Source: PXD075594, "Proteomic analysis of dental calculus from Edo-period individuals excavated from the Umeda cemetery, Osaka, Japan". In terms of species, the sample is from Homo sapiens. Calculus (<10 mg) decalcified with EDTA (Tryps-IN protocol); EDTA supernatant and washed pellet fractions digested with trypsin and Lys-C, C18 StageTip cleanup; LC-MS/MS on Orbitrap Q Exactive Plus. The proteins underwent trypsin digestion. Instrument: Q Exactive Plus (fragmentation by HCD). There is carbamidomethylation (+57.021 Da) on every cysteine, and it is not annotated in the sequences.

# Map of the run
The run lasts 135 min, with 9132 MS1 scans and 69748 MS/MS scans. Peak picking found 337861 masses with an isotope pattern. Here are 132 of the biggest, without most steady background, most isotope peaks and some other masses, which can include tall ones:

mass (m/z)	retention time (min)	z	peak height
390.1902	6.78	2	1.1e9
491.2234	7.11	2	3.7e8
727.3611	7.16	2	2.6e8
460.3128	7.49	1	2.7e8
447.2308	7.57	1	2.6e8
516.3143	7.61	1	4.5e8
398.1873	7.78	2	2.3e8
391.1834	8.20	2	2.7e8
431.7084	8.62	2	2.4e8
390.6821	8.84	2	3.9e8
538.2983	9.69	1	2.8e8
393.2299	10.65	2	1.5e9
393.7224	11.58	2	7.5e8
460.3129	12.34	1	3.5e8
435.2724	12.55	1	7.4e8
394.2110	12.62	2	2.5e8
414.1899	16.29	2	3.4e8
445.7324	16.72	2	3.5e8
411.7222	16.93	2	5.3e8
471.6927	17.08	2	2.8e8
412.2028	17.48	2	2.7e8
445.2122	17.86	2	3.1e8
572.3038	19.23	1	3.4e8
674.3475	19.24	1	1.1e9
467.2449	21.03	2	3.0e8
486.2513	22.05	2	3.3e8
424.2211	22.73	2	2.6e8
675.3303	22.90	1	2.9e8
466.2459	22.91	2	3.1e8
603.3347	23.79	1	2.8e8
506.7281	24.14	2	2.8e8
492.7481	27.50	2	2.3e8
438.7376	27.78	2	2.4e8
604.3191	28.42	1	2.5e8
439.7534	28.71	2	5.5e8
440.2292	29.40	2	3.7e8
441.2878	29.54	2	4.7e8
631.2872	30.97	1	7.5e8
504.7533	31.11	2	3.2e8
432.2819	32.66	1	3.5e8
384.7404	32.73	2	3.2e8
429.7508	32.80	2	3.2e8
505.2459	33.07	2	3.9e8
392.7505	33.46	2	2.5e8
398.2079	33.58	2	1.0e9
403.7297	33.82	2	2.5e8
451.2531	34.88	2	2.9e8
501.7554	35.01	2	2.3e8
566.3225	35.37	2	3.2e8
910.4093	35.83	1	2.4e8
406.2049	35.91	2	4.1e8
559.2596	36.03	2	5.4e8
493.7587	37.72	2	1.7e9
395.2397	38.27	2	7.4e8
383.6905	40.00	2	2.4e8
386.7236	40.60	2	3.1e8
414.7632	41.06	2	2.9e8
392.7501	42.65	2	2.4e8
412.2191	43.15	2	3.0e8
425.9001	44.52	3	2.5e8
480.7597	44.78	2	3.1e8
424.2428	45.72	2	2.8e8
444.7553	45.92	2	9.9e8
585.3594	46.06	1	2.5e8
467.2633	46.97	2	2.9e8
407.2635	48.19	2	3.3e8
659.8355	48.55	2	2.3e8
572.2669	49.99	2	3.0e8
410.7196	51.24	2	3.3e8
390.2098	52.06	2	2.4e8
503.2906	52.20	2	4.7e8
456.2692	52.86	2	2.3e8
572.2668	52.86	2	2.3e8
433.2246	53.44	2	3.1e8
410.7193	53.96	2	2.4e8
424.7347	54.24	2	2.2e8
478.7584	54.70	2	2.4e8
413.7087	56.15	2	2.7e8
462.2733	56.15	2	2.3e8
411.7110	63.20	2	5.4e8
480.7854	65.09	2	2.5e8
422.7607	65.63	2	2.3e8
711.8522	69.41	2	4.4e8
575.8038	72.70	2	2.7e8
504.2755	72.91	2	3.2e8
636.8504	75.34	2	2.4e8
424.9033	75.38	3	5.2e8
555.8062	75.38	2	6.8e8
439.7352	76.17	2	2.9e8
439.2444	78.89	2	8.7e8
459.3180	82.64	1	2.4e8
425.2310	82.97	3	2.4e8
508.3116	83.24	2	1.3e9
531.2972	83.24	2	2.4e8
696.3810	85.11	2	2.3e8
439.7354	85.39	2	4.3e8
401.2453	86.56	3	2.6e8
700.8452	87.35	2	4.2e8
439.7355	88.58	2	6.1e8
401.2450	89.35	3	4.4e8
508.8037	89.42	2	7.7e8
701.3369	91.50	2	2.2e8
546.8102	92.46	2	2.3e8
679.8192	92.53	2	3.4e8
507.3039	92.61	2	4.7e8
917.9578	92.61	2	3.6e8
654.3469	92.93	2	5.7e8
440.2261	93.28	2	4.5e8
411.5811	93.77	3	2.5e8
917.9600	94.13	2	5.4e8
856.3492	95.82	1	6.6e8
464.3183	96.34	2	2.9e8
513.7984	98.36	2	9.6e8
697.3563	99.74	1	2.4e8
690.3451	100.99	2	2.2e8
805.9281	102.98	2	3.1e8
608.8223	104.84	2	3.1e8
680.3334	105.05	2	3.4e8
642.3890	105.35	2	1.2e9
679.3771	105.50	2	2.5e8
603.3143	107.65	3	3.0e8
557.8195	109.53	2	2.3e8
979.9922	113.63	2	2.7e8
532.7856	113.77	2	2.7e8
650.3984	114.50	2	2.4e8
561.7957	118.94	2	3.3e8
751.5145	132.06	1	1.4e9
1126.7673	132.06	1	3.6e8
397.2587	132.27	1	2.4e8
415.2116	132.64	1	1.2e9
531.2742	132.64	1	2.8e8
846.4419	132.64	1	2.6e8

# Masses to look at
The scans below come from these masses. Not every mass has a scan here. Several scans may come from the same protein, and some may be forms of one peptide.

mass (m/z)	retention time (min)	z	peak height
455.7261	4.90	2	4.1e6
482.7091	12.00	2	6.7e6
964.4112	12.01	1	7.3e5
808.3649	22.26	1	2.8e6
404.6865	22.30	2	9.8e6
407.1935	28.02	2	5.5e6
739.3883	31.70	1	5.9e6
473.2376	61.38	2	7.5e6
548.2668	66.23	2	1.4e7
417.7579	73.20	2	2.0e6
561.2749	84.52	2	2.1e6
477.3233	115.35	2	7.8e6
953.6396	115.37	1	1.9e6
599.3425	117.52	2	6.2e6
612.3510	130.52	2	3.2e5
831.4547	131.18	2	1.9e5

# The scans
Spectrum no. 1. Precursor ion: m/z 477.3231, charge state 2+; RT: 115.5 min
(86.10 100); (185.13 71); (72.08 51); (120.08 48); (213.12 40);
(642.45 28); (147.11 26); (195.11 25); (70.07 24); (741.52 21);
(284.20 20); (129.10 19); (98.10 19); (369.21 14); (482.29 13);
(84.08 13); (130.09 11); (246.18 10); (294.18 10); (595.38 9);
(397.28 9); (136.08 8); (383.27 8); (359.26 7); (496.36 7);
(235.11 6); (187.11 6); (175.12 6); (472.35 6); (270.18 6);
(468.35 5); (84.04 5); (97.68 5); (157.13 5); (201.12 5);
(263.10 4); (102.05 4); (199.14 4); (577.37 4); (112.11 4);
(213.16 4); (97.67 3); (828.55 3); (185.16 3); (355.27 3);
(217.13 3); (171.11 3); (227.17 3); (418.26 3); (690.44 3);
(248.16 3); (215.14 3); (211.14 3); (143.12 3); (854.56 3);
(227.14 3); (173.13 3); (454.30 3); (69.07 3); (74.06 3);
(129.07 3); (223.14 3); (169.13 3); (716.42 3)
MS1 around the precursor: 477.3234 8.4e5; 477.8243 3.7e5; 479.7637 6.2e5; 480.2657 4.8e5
Sequence: [+26.0157]-VSVGLLLVK, probability 0.90
Fragment matches:
mz,ion
147.11,y(1)+
246.18,y(2)+
359.26,y(3)+
472.35,y(4)+
642.45,y(6)+
741.52,y(7)+
828.55,y(8)+
213.12,b(2)+
369.21,b(4)+
482.29,b(5)+
595.38,b(6)+
129.10,y(1)-H2O+
130.09,y(1)-NH3+
195.11,b(2)-H2O+
294.18,b(3)-H2O+
577.37,b(6)-H2O+
98.10,a(1)+
185.13,a(2)+
284.20,a(3)+
454.30,a(5)+
143.12,internal GL-CO
171.11,internal GL
185.16,internal LV-CO
187.11,internal SV
213.16,internal LV
227.17,internal LL
270.18,internal VGL
383.27,internal VGLL
397.28,internal GLLL
72.08,imm. V
84.08,imm. K-NH3
86.10,imm. L/I

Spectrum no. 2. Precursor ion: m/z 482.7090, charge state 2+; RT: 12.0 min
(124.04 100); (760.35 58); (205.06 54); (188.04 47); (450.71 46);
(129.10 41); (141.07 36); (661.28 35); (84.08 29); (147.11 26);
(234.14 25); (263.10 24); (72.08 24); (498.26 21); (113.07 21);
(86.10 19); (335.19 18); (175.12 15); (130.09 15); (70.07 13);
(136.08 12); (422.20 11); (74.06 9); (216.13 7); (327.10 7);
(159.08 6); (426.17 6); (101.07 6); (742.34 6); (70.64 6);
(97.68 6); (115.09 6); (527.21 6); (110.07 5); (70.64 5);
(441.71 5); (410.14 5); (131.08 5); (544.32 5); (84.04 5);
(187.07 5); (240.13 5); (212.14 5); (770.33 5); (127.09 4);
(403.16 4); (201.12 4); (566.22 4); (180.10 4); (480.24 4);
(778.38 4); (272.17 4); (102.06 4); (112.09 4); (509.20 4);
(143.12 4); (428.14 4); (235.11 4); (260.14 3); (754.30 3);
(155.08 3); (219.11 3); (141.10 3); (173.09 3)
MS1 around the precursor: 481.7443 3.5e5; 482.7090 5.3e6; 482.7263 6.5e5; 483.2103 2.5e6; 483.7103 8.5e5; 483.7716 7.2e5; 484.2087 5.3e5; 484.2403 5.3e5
Sequence: GM[+15.9949]VM[+31.9898]YTSK, probability 0.90
Fragment matches:
mz,ion
147.11,y(1)+
234.14,y(2)+
335.19,y(3)+
498.26,y(4)+
661.28,y(5)+
760.35,y(6)+
205.06,b(2)+
129.10,y(1)-H2O+
130.09,y(1)-NH3+
216.13,y(2)-H2O+
480.24,y(4)-H2O+
742.34,y(6)-H2O+
141.07,b(2)-CH4SO+
240.13,b(3)-CH4SO+
403.16,b(4)-CH4SO+
566.22,b(5)-CH4SO+
450.71,parent-CH4SO++
410.14,internal M[+15.9949]VM[+31.9898]
426.17,internal VM[+31.9898]Y
428.14,internal M[+31.9898]YT
527.21,internal VM[+31.9898]YT
72.08,imm. V
74.06,imm. T
84.08,imm. K-NH3
136.08,imm. Y

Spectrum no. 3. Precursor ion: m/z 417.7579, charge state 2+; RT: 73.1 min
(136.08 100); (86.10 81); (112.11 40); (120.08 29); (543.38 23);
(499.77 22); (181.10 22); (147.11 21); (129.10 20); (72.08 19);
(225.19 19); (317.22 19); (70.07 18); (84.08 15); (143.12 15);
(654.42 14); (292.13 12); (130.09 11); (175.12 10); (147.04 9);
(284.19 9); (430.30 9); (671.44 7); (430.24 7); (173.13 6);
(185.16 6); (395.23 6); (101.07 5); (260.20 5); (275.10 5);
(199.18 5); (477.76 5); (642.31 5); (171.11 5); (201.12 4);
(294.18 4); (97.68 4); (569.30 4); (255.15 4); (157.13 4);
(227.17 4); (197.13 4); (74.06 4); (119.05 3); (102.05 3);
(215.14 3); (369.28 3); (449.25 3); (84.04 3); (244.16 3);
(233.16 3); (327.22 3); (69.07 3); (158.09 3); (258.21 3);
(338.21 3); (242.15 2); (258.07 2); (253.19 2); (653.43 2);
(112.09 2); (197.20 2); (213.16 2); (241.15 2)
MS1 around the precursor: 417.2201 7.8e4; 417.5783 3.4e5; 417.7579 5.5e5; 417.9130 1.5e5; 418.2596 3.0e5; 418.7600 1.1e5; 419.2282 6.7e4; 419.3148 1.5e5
Sequence: YQLLGIK, probability 0.99
Fragment matches:
mz,ion
147.11,y(1)+
260.20,y(2)+
317.22,y(3)+
430.30,y(4)+
543.38,y(5)+
671.44,y(6)+
292.13,b(2)+
129.10,y(1)-H2O+
130.09,y(1)-NH3+
654.42,y(6)-NH3+
275.10,b(2)-NH3+
143.12,internal LG-CO
171.11,internal LG
199.18,internal LL-CO
227.17,internal LL
284.19,internal LLG
84.04,imm. Q-NH3
84.08,imm. K-NH3
86.10,imm. L/I
101.07,imm. Q
136.08,imm. Y

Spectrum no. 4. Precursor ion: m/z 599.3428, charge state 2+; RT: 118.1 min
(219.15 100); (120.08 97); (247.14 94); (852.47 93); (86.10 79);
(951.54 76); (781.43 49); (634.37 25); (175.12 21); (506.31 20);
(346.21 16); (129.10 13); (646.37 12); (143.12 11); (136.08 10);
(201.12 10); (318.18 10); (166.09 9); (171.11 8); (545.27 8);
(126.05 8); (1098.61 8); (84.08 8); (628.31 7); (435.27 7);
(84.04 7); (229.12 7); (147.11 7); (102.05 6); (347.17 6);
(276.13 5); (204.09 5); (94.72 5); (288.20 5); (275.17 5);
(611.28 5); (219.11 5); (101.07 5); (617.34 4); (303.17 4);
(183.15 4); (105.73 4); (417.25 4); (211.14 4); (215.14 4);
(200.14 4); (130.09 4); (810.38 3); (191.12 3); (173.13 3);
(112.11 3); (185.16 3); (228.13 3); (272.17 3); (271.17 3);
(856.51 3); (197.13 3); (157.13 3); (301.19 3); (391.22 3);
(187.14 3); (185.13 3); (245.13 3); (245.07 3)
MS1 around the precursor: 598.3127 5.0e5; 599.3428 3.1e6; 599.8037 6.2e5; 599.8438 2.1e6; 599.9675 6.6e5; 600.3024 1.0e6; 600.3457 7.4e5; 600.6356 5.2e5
Sequence: VFVAFQAFLR, probability 0.99
Fragment matches:
mz,ion
175.12,y(1)+
288.20,y(2)+
435.27,y(3)+
506.31,y(4)+
634.37,y(5)+
781.43,y(6)+
391.22,y(6)++
852.47,y(7)+
951.54,y(8)+
1098.61,y(9)+
247.14,b(2)+
346.21,b(3)+
417.25,b(4)+
271.17,y(2)-NH3+
617.34,y(5)-NH3+
219.15,a(2)+
143.12,internal VA-CO
171.11,internal VA
191.12,internal AF-CO
219.11,internal AF
276.13,internal FQ
318.18,internal FVA
347.17,internal AFQ
84.04,imm. Q-NH3
86.10,imm. L/I
101.07,imm. Q
120.08,imm. F

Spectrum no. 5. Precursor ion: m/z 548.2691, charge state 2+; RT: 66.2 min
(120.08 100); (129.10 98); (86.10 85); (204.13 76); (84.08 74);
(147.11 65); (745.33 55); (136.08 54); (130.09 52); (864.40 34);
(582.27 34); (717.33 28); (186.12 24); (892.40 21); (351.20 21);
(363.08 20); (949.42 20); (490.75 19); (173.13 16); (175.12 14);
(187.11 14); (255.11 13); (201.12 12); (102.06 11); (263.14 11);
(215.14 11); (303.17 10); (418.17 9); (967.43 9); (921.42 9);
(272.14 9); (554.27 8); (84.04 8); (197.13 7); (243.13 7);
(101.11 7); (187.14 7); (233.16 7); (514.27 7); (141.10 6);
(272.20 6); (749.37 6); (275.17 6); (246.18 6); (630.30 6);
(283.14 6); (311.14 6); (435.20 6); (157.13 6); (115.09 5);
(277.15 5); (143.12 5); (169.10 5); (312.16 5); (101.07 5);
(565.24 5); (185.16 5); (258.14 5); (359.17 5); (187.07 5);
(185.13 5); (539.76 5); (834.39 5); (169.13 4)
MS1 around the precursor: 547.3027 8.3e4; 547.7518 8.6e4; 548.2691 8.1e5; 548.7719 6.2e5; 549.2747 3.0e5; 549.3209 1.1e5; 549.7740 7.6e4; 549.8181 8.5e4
Sequence: DRYFYFGK, probability 0.99
Fragment matches:
mz,ion
147.11,y(1)+
204.13,y(2)+
351.20,y(3)+
514.27,y(4)+
490.75,y(7)++
272.14,b(2)+
435.20,b(3)+
582.27,b(4)+
745.33,b(5)+
892.40,b(6)+
949.42,b(7)+
129.10,y(1)-H2O+
130.09,y(1)-NH3+
186.12,y(2)-H2O+
187.11,y(2)-NH3+
255.11,b(2)-NH3+
418.17,b(3)-NH3+
565.24,b(4)-NH3+
554.27,a(4)+
717.33,a(5)+
864.40,a(6)+
921.42,a(7)+
283.14,internal YF-CO
311.14,internal YF
630.30,internal RYFY
84.08,imm. K-NH3
101.11,imm. K
120.08,imm. F
136.08,imm. Y

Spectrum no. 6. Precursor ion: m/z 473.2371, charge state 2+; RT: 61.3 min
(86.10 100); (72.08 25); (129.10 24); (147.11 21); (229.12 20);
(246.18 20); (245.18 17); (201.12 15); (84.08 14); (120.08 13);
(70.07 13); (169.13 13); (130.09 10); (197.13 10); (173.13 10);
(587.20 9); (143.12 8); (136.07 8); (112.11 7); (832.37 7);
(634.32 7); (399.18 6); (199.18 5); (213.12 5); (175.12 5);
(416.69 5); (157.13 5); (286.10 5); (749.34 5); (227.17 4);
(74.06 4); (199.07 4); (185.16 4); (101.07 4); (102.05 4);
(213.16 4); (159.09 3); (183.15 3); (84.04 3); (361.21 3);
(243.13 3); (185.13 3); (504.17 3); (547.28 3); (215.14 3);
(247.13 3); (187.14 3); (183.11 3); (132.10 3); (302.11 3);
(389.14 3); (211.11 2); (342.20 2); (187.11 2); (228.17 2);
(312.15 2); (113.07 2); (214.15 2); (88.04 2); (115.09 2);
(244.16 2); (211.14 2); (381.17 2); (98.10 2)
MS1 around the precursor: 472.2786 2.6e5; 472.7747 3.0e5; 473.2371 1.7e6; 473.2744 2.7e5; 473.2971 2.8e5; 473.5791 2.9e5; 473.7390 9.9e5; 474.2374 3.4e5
Sequence: unknown

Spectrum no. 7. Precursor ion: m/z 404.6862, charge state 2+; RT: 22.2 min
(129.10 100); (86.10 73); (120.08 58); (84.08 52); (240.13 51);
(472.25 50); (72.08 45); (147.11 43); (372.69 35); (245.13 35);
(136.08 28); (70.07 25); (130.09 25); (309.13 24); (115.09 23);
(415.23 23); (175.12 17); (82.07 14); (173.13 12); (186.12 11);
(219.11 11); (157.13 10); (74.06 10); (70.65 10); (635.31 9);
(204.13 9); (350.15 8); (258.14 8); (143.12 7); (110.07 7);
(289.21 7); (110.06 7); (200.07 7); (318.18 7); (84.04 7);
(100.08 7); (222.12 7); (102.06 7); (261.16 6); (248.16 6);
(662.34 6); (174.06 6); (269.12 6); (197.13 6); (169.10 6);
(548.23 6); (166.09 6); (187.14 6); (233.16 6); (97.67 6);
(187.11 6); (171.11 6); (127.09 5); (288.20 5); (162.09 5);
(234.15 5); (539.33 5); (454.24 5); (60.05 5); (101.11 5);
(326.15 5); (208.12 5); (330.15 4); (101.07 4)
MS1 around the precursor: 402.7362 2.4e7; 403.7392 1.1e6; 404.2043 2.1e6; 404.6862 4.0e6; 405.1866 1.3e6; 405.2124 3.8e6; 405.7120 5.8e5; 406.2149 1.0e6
Sequence: [+26.0157]-M[+15.9949]YGPGGGK, probability 0.90
Fragment matches:
mz,ion
147.11,y(1)+
204.13,y(2)+
261.16,y(3)+
318.18,y(4)+
415.23,y(5)+
208.12,y(5)++
472.25,y(6)+
635.31,y(7)+
174.06,b(1)+
129.10,y(1)-H2O+
130.09,y(1)-NH3+
186.12,y(2)-H2O+
187.11,y(2)-NH3+
330.15,b(3)-CH4SO+
309.13,a(2)+
372.69,parent-CH4SO++
269.12,internal GPGG
70.07,imm. P
84.08,imm. K-NH3
101.11,imm. K
136.08,imm. Y

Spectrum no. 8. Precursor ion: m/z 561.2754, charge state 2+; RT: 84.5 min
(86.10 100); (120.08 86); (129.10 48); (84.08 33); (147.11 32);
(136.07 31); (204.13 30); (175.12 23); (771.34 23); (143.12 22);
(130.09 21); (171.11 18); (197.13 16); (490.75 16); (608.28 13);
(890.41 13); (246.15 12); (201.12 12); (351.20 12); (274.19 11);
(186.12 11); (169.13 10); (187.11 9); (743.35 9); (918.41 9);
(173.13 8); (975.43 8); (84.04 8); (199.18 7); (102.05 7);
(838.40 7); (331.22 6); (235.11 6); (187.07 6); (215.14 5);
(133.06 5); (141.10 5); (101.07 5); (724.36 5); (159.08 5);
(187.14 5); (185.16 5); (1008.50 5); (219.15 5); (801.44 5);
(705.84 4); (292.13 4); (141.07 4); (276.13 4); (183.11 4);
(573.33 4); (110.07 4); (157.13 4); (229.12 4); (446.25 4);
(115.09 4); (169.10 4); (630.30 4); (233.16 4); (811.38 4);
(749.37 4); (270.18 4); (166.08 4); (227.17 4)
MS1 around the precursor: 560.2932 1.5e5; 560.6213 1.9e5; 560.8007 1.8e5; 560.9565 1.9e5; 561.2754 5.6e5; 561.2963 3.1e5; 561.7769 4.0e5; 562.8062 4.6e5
Relative to scan 5, the neutral mass is about 26.01 Da heavier. The peaks in common include that scan's y(1)+, y(2)+, y(3)+ and y(7)++. Moved by the same mass: scan 5's b(4)+ to 608.28, b(5)+ to 771.34, b(6)+ to 918.41, b(7)+ to 975.43.
Sequence: [+26.0157]-DRYFYFGK, probability 0.70
Fragment matches:
mz,ion
147.11,y(1)+
204.13,y(2)+
351.20,y(3)+
490.75,y(7)++
608.28,b(4)+
771.34,b(5)+
918.41,b(6)+
975.43,b(7)+
129.10,y(1)-H2O+
130.09,y(1)-NH3+
186.12,y(2)-H2O+
187.11,y(2)-NH3+
743.35,a(5)+
890.41,a(6)+
630.30,internal RYFY
84.08,imm. K-NH3
120.08,imm. F
136.07,imm. Y

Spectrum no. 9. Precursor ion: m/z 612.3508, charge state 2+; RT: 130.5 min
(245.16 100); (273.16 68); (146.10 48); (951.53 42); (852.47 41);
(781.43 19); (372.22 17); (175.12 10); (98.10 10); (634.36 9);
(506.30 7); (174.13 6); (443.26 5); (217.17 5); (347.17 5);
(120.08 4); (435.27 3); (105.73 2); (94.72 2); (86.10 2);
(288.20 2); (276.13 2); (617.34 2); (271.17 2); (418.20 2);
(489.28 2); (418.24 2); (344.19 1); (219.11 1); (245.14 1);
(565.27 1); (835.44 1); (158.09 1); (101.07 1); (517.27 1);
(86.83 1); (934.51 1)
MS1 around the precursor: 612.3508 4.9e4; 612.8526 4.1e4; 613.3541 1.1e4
Against scan 4, the neutral mass is about 26.02 Da heavier. The peaks in common include scan 4's y(1)+, y(2)+, y(3)+, y(4)+, y(5)+, y(6)+, y(7)+ and y(8)+. Shifted by that mass: that scan's b(2)+ to 273.16, b(3)+ to 372.22, b(4)+ to 443.26.
Sequence: [+26.0157]-VFVAFQAFLR, probability 0.85
Fragment matches:
mz,ion
175.12,y(1)+
288.20,y(2)+
435.27,y(3)+
506.30,y(4)+
634.36,y(5)+
781.43,y(6)+
852.47,y(7)+
951.53,y(8)+
273.16,b(2)+
372.22,b(3)+
443.26,b(4)+
158.09,y(1)-NH3+
271.17,y(2)-NH3+
418.24,y(3)-NH3+
489.28,y(4)-NH3+
617.34,y(5)-NH3+
835.44,y(7)-NH3+
934.51,y(8)-NH3+
98.10,a(1)+
245.16,a(2)+
219.11,internal AF
276.13,internal FQ
347.17,internal AFQ
418.20,internal AFQA
86.10,imm. L/I
101.07,imm. Q
120.08,imm. F

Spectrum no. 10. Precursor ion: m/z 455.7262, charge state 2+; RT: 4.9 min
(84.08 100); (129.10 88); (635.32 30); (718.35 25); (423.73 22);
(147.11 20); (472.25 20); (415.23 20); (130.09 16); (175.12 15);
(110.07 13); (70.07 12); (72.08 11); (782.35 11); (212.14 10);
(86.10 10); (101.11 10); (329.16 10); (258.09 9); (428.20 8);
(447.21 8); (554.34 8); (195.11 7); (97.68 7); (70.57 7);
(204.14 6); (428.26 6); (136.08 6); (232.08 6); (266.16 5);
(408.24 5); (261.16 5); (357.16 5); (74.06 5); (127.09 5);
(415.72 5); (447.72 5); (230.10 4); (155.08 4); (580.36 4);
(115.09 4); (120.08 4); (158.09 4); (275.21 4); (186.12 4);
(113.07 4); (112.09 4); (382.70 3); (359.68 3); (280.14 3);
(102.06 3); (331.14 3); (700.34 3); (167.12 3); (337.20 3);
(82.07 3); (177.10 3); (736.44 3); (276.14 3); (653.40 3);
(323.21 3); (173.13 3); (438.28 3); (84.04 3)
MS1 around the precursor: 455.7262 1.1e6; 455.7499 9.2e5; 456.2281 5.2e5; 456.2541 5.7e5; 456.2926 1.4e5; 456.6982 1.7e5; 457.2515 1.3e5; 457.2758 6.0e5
Against scan 7, the neutral mass is about 102.08 Da heavier. Recurring here: that scan's y(1)+, y(2)+, y(3)+, y(5)+, y(6)+ and y(7)+. Shifted by that mass: that scan's b(1)+ to 276.14 (b(2)+ here).
Sequence: KM[+15.9949]YGPGGGK, probability 0.99
Fragment matches:
mz,ion
147.11,y(1)+
204.14,y(2)+
261.16,y(3)+
415.23,y(5)+
472.25,y(6)+
635.32,y(7)+
782.35,y(8)+
276.14,b(2)+
129.10,y(1)-H2O+
130.09,y(1)-NH3+
186.12,y(2)-H2O+
718.35,y(8)-CH4SO+
212.14,b(2)-CH4SO+
700.34,b(8)-CH4SO+
101.11,a(1)+
423.73,parent-CH4SO++
70.07,imm. P
84.08,imm. K-NH3
136.08,imm. Y

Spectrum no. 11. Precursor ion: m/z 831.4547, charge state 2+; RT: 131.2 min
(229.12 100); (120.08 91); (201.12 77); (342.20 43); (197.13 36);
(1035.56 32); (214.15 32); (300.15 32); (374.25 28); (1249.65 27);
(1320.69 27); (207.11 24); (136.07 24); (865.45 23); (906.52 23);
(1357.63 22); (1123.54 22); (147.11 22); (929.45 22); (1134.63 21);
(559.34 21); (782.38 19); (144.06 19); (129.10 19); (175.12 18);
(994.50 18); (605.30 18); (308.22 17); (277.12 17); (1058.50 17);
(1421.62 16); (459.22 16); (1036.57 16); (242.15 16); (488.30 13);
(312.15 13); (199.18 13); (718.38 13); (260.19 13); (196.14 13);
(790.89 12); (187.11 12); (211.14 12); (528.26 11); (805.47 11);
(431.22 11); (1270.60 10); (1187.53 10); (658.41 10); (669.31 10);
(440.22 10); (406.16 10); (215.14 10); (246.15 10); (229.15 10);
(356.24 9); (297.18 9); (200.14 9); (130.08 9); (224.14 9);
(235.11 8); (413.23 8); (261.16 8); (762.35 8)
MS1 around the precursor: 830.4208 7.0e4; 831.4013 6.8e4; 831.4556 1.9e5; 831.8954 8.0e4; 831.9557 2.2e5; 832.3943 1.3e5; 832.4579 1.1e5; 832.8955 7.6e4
Sequence: N[+0.9840]LLADVETFVADILK, probability 0.98
Fragment matches:
mz,ion
147.11,y(1)+
260.19,y(2)+
488.30,y(4)+
559.34,y(5)+
658.41,y(6)+
805.47,y(7)+
906.52,y(8)+
1035.56,y(9)+
1134.63,y(10)+
1249.65,y(11)+
1320.69,y(12)+
229.12,b(2)+
342.20,b(3)+
413.23,b(4)+
528.26,b(5)+
129.10,y(1)-H2O+
130.08,y(1)-NH3+
201.12,a(2)+
300.15,internal LAD
120.08,imm. F

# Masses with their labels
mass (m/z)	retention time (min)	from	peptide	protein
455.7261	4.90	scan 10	KM[+15.9949]YGPGGGK	ZG16B
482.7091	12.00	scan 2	GM[+15.9949]VM[+31.9898]YTSK	ZG16B
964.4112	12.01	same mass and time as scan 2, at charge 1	GM[+15.9949]VM[+31.9898]YTSK	ZG16B
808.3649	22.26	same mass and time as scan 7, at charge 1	[+26.0157]-M[+15.9949]YGPGGGK	ZG16B
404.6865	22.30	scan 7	[+26.0157]-M[+15.9949]YGPGGGK	ZG16B
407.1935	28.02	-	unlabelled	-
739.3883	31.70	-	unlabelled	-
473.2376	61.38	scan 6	unlabelled	-
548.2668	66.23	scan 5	DRYFYFGK	ZG16B
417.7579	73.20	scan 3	YQLLGIK	ZG16B
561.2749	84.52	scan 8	[+26.0157]-DRYFYFGK (uncertain)	ZG16B, if the peptide is right
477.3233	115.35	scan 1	[+26.0157]-VSVGLLLVK	ZG16B
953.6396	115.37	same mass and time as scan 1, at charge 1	[+26.0157]-VSVGLLLVK	ZG16B
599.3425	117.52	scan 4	VFVAFQAFLR	ZG16B
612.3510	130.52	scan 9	[+26.0157]-VFVAFQAFLR	ZG16B
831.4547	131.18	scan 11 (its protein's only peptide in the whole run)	N[+0.9840]LLADVETFVADILK	SKAP2 (rests on one peptide)

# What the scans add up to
- Scans 1, 2, 3, 4, 5, 7, 9 and 10: 7 peptides of Pancreatic adenocarcinoma up-regulated factor (ZG16B, Q96DA0). These scans cover residues 18-26, 43-51, 86-111 and 135-141 of its 172 residues. Scan 8 may belong here too.